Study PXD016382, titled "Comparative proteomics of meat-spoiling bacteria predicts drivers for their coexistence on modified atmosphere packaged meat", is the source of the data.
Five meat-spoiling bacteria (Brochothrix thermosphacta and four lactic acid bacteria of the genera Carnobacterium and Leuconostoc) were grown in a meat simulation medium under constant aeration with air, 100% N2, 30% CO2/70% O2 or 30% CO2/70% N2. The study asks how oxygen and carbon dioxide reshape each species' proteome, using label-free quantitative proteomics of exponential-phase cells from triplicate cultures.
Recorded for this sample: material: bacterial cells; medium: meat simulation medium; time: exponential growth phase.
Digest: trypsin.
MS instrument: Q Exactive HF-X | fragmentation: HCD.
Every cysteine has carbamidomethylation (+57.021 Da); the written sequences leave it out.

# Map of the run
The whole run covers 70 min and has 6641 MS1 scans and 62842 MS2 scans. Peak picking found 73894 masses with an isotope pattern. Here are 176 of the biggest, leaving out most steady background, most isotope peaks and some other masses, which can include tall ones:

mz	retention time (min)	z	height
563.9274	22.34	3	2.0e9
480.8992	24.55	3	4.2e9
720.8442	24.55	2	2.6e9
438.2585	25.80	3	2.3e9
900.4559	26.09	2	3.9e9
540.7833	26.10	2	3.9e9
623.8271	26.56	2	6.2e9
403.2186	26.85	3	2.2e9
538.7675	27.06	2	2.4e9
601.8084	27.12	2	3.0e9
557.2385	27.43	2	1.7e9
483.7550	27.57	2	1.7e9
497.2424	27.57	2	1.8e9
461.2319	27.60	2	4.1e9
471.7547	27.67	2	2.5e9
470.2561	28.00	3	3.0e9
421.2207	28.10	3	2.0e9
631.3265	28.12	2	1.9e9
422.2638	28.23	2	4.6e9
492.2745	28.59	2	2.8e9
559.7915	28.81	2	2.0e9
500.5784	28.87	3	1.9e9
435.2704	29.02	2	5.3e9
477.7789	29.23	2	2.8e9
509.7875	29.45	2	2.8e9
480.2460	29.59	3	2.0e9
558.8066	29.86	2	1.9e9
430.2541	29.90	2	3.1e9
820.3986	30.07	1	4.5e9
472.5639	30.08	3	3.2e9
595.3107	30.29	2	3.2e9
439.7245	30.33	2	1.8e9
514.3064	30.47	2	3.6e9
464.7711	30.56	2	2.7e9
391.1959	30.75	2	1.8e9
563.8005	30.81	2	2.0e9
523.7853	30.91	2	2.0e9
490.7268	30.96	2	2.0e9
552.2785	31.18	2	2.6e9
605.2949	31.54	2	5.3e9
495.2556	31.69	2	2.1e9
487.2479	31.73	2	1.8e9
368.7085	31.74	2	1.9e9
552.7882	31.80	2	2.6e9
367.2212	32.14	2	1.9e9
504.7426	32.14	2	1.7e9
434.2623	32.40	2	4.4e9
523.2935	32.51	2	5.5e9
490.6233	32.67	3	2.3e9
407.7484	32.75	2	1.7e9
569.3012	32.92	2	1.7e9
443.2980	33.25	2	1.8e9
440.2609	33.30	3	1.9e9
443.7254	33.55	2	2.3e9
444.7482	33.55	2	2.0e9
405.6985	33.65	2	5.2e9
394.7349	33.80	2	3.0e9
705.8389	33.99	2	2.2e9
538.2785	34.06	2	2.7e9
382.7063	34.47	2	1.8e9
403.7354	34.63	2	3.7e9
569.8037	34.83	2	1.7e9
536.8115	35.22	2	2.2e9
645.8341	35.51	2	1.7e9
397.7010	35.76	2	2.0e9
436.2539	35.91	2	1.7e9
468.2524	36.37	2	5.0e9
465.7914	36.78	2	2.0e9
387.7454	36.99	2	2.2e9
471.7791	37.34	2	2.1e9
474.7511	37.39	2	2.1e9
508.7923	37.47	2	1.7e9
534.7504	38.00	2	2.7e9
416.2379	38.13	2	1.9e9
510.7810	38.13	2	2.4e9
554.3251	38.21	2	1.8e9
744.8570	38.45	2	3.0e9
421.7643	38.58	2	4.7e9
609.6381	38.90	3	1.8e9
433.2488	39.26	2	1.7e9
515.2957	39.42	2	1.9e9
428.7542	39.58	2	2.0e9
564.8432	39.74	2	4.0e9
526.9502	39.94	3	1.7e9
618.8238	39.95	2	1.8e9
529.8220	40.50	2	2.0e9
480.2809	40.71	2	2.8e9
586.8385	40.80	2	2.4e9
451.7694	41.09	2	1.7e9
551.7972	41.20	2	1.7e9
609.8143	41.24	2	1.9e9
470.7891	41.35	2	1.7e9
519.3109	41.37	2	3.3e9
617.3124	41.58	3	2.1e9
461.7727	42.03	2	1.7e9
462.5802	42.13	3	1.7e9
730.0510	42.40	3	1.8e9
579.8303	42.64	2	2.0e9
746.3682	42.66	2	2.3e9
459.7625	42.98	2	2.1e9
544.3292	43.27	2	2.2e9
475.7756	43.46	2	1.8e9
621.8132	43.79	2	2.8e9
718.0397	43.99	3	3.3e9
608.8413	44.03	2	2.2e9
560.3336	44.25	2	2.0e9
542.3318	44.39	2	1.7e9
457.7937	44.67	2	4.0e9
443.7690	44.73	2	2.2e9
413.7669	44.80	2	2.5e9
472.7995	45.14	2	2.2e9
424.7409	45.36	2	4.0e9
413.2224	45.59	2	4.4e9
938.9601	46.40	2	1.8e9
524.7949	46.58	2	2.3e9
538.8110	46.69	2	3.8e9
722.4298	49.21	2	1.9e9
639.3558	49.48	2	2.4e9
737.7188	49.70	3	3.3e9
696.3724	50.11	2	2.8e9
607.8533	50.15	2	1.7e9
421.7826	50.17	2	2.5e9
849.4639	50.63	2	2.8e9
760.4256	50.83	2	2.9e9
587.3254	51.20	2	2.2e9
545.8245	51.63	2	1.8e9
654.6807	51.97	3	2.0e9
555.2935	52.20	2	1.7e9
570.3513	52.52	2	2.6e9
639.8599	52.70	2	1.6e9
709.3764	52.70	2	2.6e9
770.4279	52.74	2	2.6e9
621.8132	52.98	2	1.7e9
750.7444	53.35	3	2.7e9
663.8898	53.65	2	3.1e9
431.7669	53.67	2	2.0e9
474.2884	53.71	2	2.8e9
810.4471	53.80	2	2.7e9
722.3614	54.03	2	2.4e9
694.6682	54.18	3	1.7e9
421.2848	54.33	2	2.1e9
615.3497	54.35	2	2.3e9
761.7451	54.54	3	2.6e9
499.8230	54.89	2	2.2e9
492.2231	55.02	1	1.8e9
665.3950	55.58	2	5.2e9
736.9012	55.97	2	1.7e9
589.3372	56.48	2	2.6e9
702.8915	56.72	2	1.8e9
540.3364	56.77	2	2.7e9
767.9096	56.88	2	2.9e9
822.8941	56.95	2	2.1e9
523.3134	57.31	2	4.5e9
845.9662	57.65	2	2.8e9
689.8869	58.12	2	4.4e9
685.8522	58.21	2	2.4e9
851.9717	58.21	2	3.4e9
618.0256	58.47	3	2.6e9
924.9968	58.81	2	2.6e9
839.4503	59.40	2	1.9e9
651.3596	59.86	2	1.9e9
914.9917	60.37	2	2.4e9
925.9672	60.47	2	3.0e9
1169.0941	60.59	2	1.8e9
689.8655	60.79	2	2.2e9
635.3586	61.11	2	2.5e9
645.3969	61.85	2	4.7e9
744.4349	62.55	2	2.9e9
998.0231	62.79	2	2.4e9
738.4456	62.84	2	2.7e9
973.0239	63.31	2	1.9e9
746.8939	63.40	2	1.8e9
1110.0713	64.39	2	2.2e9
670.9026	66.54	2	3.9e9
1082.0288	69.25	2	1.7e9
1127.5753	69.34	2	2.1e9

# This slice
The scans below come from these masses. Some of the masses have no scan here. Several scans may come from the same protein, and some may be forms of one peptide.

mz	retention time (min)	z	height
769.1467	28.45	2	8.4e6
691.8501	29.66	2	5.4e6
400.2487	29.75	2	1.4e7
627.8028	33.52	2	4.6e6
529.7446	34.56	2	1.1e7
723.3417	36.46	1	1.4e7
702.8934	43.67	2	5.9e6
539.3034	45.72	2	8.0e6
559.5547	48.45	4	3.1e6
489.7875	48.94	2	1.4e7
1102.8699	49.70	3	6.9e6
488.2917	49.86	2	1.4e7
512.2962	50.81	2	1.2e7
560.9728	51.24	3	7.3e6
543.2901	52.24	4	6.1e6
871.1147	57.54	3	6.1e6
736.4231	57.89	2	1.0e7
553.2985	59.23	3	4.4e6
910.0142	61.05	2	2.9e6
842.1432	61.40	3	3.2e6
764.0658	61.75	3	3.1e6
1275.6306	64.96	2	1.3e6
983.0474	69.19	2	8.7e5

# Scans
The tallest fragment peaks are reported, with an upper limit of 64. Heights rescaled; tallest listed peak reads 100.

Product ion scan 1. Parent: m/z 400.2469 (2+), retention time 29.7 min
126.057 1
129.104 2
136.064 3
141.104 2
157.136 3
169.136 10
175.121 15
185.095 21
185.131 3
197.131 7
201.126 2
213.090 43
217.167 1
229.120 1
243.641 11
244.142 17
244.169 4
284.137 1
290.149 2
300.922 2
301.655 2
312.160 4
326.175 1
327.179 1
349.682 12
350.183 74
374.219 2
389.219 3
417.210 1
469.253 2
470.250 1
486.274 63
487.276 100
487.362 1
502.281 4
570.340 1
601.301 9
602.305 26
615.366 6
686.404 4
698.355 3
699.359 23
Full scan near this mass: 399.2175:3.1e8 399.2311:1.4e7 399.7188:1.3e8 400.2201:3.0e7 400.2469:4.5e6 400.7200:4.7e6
Marked peaks: 175.12 (y1), 374.22 (y3), 502.28 (y4), 615.37 (y5), 686.40 (y6), 185.13 (b2), 157.14 (a2)
Proposed sequence: LAIQQAR [90%]
Likely also present: VPDPVDR (2+), giving 197.13 (b2), 290.15 (y2), 312.16 (b3), 389.22 (y3), 486.27 (y4), 601.30 (y5), 698.36 (y6)

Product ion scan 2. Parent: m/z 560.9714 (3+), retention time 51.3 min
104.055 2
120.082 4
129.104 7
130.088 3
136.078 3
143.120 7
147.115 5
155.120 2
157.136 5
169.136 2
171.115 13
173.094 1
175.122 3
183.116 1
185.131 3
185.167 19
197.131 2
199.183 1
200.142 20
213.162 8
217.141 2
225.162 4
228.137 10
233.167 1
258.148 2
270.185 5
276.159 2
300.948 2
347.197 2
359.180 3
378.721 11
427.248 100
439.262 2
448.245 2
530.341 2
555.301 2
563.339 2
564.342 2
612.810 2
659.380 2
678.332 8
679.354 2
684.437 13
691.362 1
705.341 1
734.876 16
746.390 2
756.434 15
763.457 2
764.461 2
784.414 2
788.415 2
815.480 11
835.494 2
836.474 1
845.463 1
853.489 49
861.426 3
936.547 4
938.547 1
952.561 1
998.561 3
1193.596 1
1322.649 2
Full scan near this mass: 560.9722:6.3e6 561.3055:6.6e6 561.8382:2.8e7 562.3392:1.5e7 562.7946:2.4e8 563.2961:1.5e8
Marked peaks: 147.12 (y1), 276.16 (y2), 347.20 (y3), 448.25 (y4), 555.30 (y9++), 612.81 (y10++), 678.33 (y11++), 734.88 (y12++), 784.41 (y13++), 213.16 (b2), 129.10 (y1-H2O), 130.09 (y1-NH3), 258.15 (y2-H2O), 185.17 (a2), 104.06 (imm M), 120.08 (imm F)
Proposed sequence: LVIMDRPNFFTAEK [99%]
Likely also present: GLVPPEELIR (2+), giving 171.12 (b2), 175.12 (y1), 270.19 (b3), 659.38 (y5), 756.43 (y6), 853.49 (y7), 952.56 (y8)

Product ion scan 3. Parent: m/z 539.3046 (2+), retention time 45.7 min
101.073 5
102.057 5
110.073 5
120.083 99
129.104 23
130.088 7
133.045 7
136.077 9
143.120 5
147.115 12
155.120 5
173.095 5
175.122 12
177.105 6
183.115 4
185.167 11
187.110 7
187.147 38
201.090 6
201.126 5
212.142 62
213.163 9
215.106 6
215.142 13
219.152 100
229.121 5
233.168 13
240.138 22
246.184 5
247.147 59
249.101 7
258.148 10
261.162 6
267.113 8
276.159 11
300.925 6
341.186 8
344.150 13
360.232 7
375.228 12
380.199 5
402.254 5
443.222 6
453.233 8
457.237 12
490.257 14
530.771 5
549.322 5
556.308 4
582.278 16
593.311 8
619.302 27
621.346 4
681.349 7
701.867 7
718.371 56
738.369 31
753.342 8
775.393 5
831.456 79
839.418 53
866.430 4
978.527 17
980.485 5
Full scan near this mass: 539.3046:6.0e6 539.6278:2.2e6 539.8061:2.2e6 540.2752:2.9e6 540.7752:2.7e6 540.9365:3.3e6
Marked peaks: 147.12 (y1), 276.16 (y2), 375.23 (y3), 490.26 (y4), 619.30 (y5), 718.37 (y6), 831.46 (y7), 978.53 (y8), 247.15 (b2), 360.23 (b3), 129.10 (y1-H2O), 130.09 (y1-NH3), 258.15 (y2-H2O), 219.15 (a2), 185.17 (internal IV-CO), 187.11 (internal DV-CO), 201.13 (internal VE-CO), 213.16 (internal IV), 215.11 (internal DV), 229.12 (internal VE), 233.17 (internal FI-CO), 261.16 (internal FI), 344.15 (internal VED), 443.22 (internal VEDV), 457.24 (internal IVED), 102.06 (imm E), 120.08 (imm F)
Proposed sequence: VFIVEDVEK [99%]

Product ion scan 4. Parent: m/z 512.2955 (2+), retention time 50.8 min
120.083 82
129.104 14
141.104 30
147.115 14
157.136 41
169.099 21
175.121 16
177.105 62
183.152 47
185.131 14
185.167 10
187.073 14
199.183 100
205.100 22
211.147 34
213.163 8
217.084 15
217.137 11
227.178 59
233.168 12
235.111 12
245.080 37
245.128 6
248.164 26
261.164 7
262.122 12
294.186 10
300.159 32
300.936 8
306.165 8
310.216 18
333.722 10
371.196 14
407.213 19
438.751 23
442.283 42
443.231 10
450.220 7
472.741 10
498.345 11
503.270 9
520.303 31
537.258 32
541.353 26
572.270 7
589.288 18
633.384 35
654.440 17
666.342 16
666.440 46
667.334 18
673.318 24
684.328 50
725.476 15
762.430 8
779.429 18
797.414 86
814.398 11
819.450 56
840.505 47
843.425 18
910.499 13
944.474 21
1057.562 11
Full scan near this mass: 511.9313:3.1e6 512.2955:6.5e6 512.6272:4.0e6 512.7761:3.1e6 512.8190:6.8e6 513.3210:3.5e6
Marked peaks: 147.12 (y1), 248.16 (y2), 537.26 (y5), 684.33 (y6), 797.41 (y7), 910.50 (y8), 227.18 (b2), 129.10 (y1-H2O), 199.18 (a2), 120.08 (imm F)
Proposed sequence: LLLFSSDTK [99%]
Likely also present: AIDALVPIGR (2+), giving 175.12 (y1), 185.13 (b2), 300.16 (b3), 371.20 (b4), 442.28 (y4), 541.35 (y5), 654.44 (y6), 725.48 (y7), 840.51 (y8)

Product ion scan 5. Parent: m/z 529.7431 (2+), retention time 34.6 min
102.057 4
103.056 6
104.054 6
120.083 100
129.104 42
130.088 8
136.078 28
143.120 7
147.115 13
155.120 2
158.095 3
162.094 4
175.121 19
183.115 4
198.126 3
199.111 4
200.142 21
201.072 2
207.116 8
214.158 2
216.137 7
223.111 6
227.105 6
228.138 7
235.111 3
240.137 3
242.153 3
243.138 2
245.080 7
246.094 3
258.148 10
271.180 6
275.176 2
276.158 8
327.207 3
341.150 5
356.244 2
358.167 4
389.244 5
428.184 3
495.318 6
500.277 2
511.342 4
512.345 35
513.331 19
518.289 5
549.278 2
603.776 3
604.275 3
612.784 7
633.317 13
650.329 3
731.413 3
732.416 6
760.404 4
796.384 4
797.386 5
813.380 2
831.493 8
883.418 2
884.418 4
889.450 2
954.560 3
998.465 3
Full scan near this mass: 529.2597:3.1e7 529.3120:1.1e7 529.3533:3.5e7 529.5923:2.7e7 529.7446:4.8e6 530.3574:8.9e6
Marked peaks: 147.12 (y1), 549.28 (y5), 650.33 (y6), 246.09 (b2), 129.10 (y1-H2O), 130.09 (y1-NH3), 200.14 (y2-H2O), 102.06 (imm E), 104.05 (imm M), 136.08 (imm Y)
Proposed sequence: MNYTAEMAK [90%]
Likely also present: FSKPENSYDELEK (3+), giving 235.11 (b2), 276.16 (y2), 389.24 (y3), 518.29 (y4), 633.32 (y5), 796.38 (y6), 883.42 (y7)

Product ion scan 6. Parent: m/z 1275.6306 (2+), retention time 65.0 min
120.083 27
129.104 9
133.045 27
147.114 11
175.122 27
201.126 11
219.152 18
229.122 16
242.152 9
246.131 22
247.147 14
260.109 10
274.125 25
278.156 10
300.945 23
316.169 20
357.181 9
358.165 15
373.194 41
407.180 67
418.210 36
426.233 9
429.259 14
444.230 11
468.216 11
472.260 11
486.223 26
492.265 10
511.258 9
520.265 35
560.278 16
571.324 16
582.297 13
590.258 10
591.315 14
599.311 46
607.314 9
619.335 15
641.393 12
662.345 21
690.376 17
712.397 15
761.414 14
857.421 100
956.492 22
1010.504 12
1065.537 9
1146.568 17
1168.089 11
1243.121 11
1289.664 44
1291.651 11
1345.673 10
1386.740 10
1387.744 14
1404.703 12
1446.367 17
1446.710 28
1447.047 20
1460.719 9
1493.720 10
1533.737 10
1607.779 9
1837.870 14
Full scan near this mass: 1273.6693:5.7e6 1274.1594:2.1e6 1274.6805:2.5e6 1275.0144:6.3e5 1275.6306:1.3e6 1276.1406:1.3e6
Marked peaks: none
Proposed sequence: none found

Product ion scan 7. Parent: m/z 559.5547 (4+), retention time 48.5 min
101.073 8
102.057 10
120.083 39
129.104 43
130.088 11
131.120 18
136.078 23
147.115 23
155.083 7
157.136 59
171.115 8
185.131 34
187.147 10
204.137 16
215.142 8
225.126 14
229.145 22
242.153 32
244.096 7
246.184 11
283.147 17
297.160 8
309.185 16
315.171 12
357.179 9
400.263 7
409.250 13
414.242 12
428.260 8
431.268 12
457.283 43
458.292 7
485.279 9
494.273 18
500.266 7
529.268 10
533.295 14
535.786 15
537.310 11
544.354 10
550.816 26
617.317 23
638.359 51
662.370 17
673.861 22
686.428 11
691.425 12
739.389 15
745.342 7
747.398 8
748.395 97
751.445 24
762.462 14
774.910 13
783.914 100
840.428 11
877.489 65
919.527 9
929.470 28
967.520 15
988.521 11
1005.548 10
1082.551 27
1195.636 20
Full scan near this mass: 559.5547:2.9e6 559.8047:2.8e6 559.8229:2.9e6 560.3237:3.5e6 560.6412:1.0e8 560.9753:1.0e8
Marked peaks: 147.12 (y1), 204.14 (y2), 457.28 (y5), 229.15 (y5++), 500.27 (b9++), 535.79 (b10++), 617.32 (b11++), 673.86 (b12++), 747.40 (b13++), 840.43 (b15++), 129.10 (y1-H2O), 130.09 (y1-NH3), 101.07 (imm Q), 102.06 (imm E), 120.08 (imm F), 136.08 (imm Y)
Proposed sequence: NLQHGQLAHAYLFEGVPGVGK [90%]
Likely also present: IQDAFINIGK (2+), giving 242.15 (b2), 357.18 (b3), 431.27 (y4), 544.35 (y5), 691.43 (y6), 762.46 (y7), 877.49 (y8), 1005.55 (y9)

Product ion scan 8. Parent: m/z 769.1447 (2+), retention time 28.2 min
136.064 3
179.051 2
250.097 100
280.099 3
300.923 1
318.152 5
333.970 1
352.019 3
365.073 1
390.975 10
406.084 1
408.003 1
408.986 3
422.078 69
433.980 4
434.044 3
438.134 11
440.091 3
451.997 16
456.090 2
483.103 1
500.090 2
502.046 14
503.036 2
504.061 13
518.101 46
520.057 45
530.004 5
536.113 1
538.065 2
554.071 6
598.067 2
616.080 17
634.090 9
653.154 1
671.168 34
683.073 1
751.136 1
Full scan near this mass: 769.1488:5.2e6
Marked peaks: none
Proposed sequence: unknown

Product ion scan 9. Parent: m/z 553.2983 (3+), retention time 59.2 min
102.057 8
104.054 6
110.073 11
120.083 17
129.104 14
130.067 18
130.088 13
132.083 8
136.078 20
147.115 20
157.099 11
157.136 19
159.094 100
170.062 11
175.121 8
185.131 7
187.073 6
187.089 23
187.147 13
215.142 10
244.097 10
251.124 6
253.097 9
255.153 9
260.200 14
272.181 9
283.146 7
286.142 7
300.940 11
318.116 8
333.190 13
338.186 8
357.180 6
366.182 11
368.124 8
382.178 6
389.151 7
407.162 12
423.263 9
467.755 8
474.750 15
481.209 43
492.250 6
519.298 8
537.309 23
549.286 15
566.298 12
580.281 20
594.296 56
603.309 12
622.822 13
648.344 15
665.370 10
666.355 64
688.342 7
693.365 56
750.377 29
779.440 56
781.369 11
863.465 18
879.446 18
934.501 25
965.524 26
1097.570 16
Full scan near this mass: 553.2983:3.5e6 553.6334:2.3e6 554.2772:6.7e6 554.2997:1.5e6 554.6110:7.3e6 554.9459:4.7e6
Marked peaks: 147.12 (y1), 260.20 (y2), 423.26 (y3), 537.31 (y4), 666.36 (y5), 779.44 (y6), 965.52 (y7), 366.18 (b3), 481.21 (b4), 594.30 (b5), 693.37 (b6), 879.45 (b7), 129.10 (y1-H2O), 130.09 (y1-NH3), 519.30 (y4-H2O), 648.34 (y5-H2O), 474.75 (y7-NH3++), 338.19 (a3), 566.30 (a5), 665.37 (a6), 244.10 (internal EN), 253.10 (internal DH), 357.18 (internal LEN), 368.12 (internal DHD), 389.15 (internal ENY-H2O), 407.16 (internal ENY), 102.06 (imm E), 110.07 (imm H), 136.08 (imm Y), 159.09 (imm W)
Proposed sequence: IDHDLVWLENYLK [99%]
Likely also present: VGEMFYALFQHYR (3+), giving 157.10 (b2), 175.12 (y1), 286.14 (b3), 603.31 (y4), 750.38 (y5), 863.47 (y6), 934.50 (y7), 1097.57 (y8)

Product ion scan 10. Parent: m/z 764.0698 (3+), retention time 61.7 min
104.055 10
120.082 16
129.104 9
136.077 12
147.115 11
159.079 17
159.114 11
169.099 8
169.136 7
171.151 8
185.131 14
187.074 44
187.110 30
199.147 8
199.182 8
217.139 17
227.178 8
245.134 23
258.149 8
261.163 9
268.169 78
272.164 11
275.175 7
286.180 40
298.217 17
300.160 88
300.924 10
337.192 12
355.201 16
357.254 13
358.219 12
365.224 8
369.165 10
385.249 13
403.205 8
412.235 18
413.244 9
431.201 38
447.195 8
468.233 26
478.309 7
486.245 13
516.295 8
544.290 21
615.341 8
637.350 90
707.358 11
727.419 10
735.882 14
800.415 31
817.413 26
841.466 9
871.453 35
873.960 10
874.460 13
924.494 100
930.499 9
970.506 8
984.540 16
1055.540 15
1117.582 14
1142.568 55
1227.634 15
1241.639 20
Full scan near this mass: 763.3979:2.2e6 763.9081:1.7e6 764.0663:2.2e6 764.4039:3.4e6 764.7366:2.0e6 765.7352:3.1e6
Marked peaks: 147.12 (y1), 275.18 (y2), 412.24 (y3), 637.35 (y5), 800.42 (y6), 871.45 (y7), 984.54 (y8), 1227.63 (y10), 735.88 (y13++), 817.41 (y14++), 873.96 (y15++), 930.50 (y16++), 187.07 (b2), 300.16 (b3), 431.20 (b4), 544.29 (b5), 129.10 (y1-H2O), 258.15 (y2-NH3), 159.08 (a2), 272.16 (a3), 403.21 (a4), 516.30 (a5), 159.11 (internal SV-CO), 169.10 (internal SV-H2O), 185.13 (internal AL), 187.11 (internal SV), 199.18 (internal LL-CO), 217.14 (internal LM-CO), 227.18 (internal LL), 245.13 (internal LM), 358.22 (internal LML), 104.06 (imm M), 136.08 (imm Y), 874.46 (y15++ isotope)
Proposed sequence: DALMLLYGSVDQLAYPQHQK [99%]

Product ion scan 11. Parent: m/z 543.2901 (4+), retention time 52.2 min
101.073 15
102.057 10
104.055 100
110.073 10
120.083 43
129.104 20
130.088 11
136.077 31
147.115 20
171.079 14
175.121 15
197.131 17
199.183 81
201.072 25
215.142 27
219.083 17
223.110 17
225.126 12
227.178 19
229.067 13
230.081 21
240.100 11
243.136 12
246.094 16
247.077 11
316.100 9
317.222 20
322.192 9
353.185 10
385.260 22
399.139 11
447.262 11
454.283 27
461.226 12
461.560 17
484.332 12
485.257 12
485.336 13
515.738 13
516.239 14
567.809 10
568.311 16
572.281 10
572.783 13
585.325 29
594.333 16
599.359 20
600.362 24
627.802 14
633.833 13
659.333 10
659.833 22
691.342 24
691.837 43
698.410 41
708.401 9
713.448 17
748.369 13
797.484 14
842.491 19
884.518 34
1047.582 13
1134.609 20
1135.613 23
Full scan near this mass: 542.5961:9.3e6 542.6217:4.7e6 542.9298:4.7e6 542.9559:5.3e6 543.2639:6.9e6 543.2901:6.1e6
Marked peaks: none
Proposed sequence: not identified

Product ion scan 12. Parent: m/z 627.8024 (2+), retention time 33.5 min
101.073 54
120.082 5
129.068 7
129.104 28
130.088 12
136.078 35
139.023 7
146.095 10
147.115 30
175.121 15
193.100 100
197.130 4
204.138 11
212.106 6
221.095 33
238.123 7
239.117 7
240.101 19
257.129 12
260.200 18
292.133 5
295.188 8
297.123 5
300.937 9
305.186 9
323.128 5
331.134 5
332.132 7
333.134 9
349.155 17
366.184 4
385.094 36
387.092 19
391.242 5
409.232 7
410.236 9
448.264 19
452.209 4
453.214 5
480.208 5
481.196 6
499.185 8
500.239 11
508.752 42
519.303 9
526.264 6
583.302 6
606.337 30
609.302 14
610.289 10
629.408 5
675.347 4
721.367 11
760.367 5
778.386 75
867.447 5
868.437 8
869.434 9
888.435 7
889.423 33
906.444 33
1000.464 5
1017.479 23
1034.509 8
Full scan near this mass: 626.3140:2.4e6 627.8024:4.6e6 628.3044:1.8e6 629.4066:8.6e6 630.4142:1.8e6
Marked peaks: 147.12 (y1), 260.20 (y2), 391.24 (y3), 448.26 (y4), 519.30 (y5), 606.34 (y6), 721.37 (y7), 778.39 (y8), 906.44 (y9), 1034.51 (y10), 221.10 (b2), 349.16 (b3), 129.10 (y1-H2O), 130.09 (y1-NH3), 888.44 (y9-H2O), 889.42 (y9-NH3), 1017.48 (y10-NH3), 508.75 (y10-H2O++), 332.13 (b3-NH3), 193.10 (a2), 129.07 (internal AG), 257.13 (internal QQ), 292.13 (internal YQ), 101.07 (imm Q), 136.08 (imm Y)
Proposed sequence: GYQQGDSAGMLK [99%]

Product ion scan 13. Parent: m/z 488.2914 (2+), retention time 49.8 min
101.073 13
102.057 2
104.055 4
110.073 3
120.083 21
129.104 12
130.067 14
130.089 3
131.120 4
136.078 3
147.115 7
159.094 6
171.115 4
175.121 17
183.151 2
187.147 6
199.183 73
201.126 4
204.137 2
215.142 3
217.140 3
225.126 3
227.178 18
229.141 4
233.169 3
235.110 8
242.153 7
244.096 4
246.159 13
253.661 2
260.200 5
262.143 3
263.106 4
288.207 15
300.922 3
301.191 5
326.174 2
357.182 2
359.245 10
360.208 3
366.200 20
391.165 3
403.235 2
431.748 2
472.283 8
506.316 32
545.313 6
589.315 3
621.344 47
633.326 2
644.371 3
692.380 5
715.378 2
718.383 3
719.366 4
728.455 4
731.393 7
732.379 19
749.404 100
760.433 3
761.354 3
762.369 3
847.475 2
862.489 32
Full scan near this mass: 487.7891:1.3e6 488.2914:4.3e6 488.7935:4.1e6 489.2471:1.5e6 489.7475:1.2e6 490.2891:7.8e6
Marked peaks: 175.12 (y1), 246.16 (y2), 359.25 (y3), 506.32 (y4), 253.66 (y4++), 621.34 (y5), 749.40 (y6), 862.49 (y7), 431.75 (y7++), 227.18 (b2), 731.39 (y6-H2O), 732.38 (y6-NH3), 366.20 (y6-H2O++), 199.18 (a2), 235.11 (internal DF-CO), 242.15 (internal LQ), 244.10 (internal QD), 263.11 (internal DF), 357.18 (internal LQD), 391.17 (internal QDF), 101.07 (imm Q), 120.08 (imm F)
Proposed sequence: ILQDFLAR [99%]

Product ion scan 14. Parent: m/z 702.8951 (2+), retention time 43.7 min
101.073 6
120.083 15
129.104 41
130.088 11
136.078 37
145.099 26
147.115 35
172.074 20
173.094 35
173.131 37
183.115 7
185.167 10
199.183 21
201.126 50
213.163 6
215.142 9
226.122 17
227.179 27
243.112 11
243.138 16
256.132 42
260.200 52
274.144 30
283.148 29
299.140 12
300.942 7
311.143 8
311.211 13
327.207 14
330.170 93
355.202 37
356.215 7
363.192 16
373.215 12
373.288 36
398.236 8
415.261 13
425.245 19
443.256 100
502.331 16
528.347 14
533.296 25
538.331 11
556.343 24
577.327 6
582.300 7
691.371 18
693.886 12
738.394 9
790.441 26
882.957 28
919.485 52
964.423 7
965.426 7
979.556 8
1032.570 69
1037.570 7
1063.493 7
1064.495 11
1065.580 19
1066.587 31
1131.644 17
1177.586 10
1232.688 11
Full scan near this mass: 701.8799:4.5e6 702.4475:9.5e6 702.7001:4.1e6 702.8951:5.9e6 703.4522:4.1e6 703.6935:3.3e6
Marked peaks: 147.12 (y1), 363.19 (y3), 577.33 (y5), 691.37 (y6), 790.44 (y7), 919.49 (y8), 1032.57 (y9), 1131.64 (y10), 1232.69 (y11), 173.09 (b2), 274.14 (b3), 373.22 (b4), 129.10 (y1-H2O), 130.09 (y1-NH3), 256.13 (b3-H2O), 355.20 (b4-H2O), 145.10 (a2), 693.89 (precursor-H2O++), 330.17 (internal LSE), 443.26 (internal TVIE)
Proposed sequence: TATVIEVNTLSEK [99%]

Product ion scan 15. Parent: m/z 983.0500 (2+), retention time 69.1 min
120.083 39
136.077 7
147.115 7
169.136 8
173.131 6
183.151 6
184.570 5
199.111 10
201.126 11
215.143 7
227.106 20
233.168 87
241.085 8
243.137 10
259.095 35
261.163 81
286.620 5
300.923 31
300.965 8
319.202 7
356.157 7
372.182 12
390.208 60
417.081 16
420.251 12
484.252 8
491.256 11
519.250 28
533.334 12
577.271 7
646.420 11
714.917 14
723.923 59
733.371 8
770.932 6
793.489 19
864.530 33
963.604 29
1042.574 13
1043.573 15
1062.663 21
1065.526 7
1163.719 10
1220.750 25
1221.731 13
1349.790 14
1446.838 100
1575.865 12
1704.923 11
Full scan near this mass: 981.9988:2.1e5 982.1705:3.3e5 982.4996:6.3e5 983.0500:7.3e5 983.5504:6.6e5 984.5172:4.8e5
Marked peaks: 147.12 (y1), 319.20 (y3), 420.25 (y4), 533.33 (y5), 646.42 (y6), 793.49 (y7), 864.53 (y8), 963.60 (y9), 1062.66 (y10), 1163.72 (y11), 1220.75 (y12), 1349.79 (y13), 1446.84 (y14), 723.92 (y14++), 1575.87 (y15), 1704.92 (y16), 261.16 (b2), 390.21 (b3), 519.25 (b4), 201.13 (y2-NH3), 714.92 (y14-H2O++), 233.17 (a2), 491.26 (a4), 199.11 (internal EP-CO), 215.14 (internal LT), 227.11 (internal EP), 241.09 (internal EE-H2O), 243.14 (internal LE), 259.10 (internal EE), 372.18 (internal LEE), 120.08 (imm F)
Proposed sequence: FLEEPEGTVVAFLLTTAK [99%]

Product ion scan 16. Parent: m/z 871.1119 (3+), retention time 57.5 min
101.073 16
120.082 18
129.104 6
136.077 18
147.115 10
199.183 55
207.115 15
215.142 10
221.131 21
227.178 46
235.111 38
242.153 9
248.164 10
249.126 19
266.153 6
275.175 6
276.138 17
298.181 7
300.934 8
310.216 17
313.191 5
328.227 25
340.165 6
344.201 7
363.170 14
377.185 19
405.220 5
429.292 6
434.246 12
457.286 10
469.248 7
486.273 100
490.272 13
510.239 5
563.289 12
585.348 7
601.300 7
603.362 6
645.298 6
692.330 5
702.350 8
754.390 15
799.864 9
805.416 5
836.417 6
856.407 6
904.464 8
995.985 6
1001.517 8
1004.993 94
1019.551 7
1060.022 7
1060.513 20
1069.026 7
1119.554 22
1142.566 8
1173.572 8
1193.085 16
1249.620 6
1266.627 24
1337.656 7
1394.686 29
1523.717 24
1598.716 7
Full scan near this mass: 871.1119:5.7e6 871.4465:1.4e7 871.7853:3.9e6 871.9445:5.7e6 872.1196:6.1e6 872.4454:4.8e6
Marked peaks: 147.12 (y1), 275.18 (y2), 486.27 (y4), 601.30 (y5), 702.35 (y6), 1001.52 (y8), 1173.57 (y10), 1598.72 (y14), 799.86 (y14++), 856.41 (y15++), 1004.99 (y18++), 1069.03 (y19++), 1142.57 (y20++), 1193.09 (y21++), 1249.62 (y22++), 227.18 (b2), 328.23 (b3), 603.36 (b5), 129.10 (y1-H2O), 469.25 (y4-NH3), 995.99 (y18-H2O++), 1060.02 (y19-H2O++), 1060.51 (y19-NH3++), 310.22 (b3-H2O), 457.29 (b4-H2O), 585.35 (b5-H2O), 199.18 (a2), 215.14 (internal LT), 221.13 (internal TF-CO), 249.13 (internal TF), 276.14 (internal FQ), 298.18 (internal PSL), 340.17 (internal PNQ), 377.19 (internal TFQ), 490.27 (internal LTFQ), 101.07 (imm Q), 120.08 (imm F)
Proposed sequence: ILTFQPSLIACGHGDWLTDPNQK [90%]
Likely also present: YAIGAFNTNNLEWTK (2+), giving 235.11 (b2), 248.16 (y2), 405.22 (b4), 434.25 (y3), 563.29 (y4), 904.46 (y7), 1119.55 (y9), 1266.63 (y10), 1337.66 (y11), 1394.69 (y12)

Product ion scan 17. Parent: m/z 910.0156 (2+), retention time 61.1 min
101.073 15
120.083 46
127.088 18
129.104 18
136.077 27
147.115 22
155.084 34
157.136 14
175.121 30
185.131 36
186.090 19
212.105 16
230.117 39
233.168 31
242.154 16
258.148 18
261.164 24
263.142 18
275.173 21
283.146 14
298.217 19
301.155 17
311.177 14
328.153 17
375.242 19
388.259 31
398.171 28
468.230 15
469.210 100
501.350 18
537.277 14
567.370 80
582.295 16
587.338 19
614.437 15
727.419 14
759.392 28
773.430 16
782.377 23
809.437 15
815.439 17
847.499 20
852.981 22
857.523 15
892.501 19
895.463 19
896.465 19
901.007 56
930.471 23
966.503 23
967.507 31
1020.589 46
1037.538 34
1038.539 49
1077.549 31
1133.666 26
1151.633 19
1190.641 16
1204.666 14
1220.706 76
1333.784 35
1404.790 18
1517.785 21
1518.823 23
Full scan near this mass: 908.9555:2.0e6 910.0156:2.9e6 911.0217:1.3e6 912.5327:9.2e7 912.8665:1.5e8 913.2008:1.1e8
Marked peaks: 147.12 (y1), 275.17 (y2), 388.26 (y3), 501.35 (y4), 614.44 (y5), 857.52 (y7), 1020.59 (y8), 1133.67 (y9), 1220.71 (y10), 1333.78 (y11), 230.12 (b2), 301.16 (b3), 129.10 (y1-H2O), 258.15 (y2-NH3), 212.11 (b2-H2O), 283.15 (b3-H2O), 398.17 (b4-NH3), 468.23 (b5-H2O), 469.21 (b5-NH3), 582.30 (b6-NH3), 101.07 (a1), 901.01 (precursor-H2O++), 136.08 (imm Y)
Proposed sequence: QTANALSLYQDLLLQK [99%]
Likely also present: LFEEM[Oxidation]IAAIEYDVTR (2+), giving 175.12 (y1), 261.16 (b2), 375.24 (y3), 782.38 (y6), 895.46 (y7), 966.50 (y8), 1037.54 (y9)

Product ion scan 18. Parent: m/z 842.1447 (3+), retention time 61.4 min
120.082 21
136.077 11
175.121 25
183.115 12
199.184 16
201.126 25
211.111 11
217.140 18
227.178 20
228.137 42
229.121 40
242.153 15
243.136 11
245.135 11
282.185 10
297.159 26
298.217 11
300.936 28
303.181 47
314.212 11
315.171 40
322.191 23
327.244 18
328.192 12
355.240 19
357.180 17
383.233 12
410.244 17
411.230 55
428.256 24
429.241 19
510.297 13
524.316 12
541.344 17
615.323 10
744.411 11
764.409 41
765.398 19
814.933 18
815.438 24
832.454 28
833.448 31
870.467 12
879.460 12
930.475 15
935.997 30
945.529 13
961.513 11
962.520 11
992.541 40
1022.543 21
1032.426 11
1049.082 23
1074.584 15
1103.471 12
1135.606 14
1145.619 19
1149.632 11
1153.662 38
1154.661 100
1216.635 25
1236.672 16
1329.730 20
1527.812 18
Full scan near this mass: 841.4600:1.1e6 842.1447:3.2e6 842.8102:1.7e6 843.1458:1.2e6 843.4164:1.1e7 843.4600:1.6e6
Marked peaks: 175.12 (y1), 303.18 (y2), 765.40 (y6), 1022.54 (y9), 1236.67 (y11), 1527.81 (y14), 764.41 (y14++), 814.93 (y15++), 879.46 (y16++), 936.00 (y17++), 992.54 (y18++), 1049.08 (y19++), 228.14 (b2), 315.17 (b3), 428.26 (b4), 541.34 (b5), 211.11 (b2-NH3), 297.16 (b3-H2O), 410.24 (b4-H2O), 411.23 (b4-NH3), 524.32 (b5-NH3), 183.12 (internal SL-H2O), 199.18 (internal LL-CO), 201.13 (internal SL), 227.18 (internal LL), 243.14 (internal IE), 314.21 (internal SLL), 120.08 (imm F), 815.44 (y15++ isotope)
Proposed sequence: INSLLIIETPGHTLGSISIFDQR [99%]

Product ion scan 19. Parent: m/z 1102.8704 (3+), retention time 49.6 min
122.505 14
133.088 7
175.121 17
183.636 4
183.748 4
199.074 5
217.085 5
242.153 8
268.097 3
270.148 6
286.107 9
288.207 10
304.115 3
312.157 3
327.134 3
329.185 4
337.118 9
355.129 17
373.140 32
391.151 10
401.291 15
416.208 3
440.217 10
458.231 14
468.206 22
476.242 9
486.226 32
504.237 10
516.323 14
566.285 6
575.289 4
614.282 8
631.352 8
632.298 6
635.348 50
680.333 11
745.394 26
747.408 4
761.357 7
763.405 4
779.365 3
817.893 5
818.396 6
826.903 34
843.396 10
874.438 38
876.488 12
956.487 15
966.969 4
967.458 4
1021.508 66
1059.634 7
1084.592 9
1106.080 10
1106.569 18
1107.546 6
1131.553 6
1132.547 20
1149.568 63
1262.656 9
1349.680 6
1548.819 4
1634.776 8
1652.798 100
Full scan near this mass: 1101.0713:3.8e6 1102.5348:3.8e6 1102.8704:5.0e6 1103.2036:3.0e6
Marked peaks: none
Proposed sequence: unknown

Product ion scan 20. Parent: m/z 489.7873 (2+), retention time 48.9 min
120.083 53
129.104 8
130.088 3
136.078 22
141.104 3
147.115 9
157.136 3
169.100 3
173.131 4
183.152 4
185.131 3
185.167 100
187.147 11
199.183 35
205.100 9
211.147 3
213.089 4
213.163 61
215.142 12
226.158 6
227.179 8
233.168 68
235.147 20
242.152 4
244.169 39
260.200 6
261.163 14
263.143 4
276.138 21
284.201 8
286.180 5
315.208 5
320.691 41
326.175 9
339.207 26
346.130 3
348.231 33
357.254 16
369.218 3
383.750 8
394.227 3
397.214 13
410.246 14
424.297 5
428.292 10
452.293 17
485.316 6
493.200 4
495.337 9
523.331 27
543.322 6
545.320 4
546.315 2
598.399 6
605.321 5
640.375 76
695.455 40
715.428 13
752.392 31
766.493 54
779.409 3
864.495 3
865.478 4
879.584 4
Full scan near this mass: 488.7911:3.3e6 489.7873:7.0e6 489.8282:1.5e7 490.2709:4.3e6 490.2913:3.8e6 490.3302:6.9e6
Marked peaks: 147.12 (y1), 260.20 (y2), 605.32 (y5), 752.39 (y6), 865.48 (y7), 227.18 (b2), 129.10 (y1-H2O), 130.09 (y1-NH3), 199.18 (a2), 120.08 (imm F)
Proposed sequence: LIFSEELK [90%]
Likely also present: VIAPLQIPK (2+), giving 213.16 (b2), 244.17 (y2), 284.20 (b3), 357.25 (y3), 485.32 (y4), 598.40 (y5), 695.46 (y6), 766.49 (y7), 879.58 (y8)

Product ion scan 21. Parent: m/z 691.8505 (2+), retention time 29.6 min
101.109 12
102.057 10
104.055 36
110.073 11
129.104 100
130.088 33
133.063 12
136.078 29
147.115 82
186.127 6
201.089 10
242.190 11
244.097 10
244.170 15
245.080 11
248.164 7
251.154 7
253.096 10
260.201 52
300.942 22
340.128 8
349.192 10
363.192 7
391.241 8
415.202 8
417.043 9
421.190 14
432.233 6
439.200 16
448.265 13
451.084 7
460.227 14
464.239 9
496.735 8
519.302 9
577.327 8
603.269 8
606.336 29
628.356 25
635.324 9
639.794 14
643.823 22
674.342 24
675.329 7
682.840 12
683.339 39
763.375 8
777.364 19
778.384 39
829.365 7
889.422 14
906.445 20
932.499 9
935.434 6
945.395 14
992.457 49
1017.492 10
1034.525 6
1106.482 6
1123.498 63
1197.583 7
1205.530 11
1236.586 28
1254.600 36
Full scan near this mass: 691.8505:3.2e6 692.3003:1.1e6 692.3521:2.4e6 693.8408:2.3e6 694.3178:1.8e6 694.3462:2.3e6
Relative to scan 12, this peptide measures about 128.10 Da heavier. The peaks in common include that scan's y1, y2, y3, y4, y5, y6, y8 and y9. Shifted by that mass: that scan's b2 to 349.19 (b3 here).
Marked peaks: 147.12 (y1), 260.20 (y2), 391.24 (y3), 448.27 (y4), 519.30 (y5), 606.34 (y6), 778.38 (y8), 906.45 (y9), 1197.58 (y11), 1254.60 (y12), 186.13 (b2), 349.19 (b3), 777.36 (b7), 935.43 (b9), 992.46 (b10), 496.74 (b10++), 1123.50 (b11), 1236.59 (b12), 129.10 (y1-H2O), 130.09 (y1-NH3), 242.19 (y2-H2O), 889.42 (y9-NH3), 460.23 (b4-NH3), 1106.48 (b11-NH3), 101.11 (a1), 682.84 (precursor-H2O++), 683.34 (precursor-NH3++), 104.06 (imm M), 136.08 (imm Y)
Proposed sequence: KGYQQGDSAGMLK [99%]

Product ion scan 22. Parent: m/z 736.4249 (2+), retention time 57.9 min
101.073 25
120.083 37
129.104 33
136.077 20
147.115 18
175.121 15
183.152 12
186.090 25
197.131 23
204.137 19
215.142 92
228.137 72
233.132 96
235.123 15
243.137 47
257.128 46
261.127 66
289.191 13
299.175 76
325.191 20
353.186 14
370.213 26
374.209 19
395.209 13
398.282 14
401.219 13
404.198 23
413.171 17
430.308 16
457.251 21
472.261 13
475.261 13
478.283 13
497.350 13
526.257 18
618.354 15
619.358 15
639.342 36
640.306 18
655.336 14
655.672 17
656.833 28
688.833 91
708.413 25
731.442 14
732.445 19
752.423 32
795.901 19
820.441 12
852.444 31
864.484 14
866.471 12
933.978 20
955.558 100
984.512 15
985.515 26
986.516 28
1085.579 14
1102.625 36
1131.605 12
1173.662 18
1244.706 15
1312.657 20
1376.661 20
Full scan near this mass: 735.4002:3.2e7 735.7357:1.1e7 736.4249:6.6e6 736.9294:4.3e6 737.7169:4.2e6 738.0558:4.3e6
Marked peaks: 147.12 (y1), 204.14 (y2), 430.31 (y4), 955.56 (y9), 478.28 (y9++), 1102.63 (y10), 1173.66 (y11), 1244.71 (y12), 228.14 (b2), 299.18 (b3), 370.21 (b4), 129.10 (y1-H2O), 353.19 (b4-NH3), 257.13 (internal NAA), 404.20 (internal NAAF), 413.17 (internal PDAE), 526.26 (internal PDAEI), 639.34 (internal PDAEIL), 120.08 (imm F)
Proposed sequence: INAAFPDAEILIGK [99%]

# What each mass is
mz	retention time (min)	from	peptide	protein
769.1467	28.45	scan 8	not assigned	-
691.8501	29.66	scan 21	KGYQQGDSAGMLK	holA
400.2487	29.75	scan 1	LAIQQAR	holA
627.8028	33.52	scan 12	GYQQGDSAGMLK	holA
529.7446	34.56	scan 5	MNYTAEMAK	holA
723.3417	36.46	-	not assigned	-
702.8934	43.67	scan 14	TATVIEVNTLSEK	holA
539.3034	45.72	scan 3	VFIVEDVEK	holB
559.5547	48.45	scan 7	NLQHGQLAHAYLFEGVPGVGK	holB
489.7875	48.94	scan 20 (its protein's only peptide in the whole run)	LIFSEELK	SRPBCC domain-containing protein (A0AAW9JZM3) (rests on one peptide)
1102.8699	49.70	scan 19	not assigned	-
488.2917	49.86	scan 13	ILQDFLAR	holB
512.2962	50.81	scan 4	LLLFSSDTK	holA
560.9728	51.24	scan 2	LVIMDRPNFFTAEK	holA
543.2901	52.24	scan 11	not assigned	-
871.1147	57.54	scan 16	ILTFQPSLIACGHGDWLTDPNQK	MBL fold metallo-hydrolase (A0AAW9K4A8)
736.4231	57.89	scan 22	INAAFPDAEILIGK	MBL fold metallo-hydrolase (A0AAW9K4A8)
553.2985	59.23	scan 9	IDHDLVWLENYLK	holA
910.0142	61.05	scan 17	QTANALSLYQDLLLQK	holA
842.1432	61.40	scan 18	INSLLIIETPGHTLGSISIFDQR	MBL fold metallo-hydrolase (A0AAW9K4A8)
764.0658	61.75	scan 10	DALMLLYGSVDQLAYPQHQK	holB
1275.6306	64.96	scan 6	not assigned	-
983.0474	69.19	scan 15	FLEEPEGTVVAFLLTTAK	holB

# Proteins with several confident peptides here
- Scans 1, 2, 4, 5, 9, 12, 14, 17 and 21: 9 peptides of DNA polymerase III subunit delta (holA, A0AAW9JTY9). These scans cover residues 1-9, 78-91, 96-108, 138-150, 193-201, 231-246, 272-284 and 292-298 of its 341 residues.
- Scans 3, 7, 10, 13 and 15: 5 peptides of DNA polymerase III subunit delta (holB, A0AAW9K3R7). These scans cover residues 21-41, 113-121, 133-150 and 262-289 of its 331 residues.
- Scans 16, 18 and 22: 3 peptides of MBL fold metallo-hydrolase (RAK27_07620, A0AAW9K4A8). These scans cover residues 76-89, 130-152 and 198-220 of its 233 residues.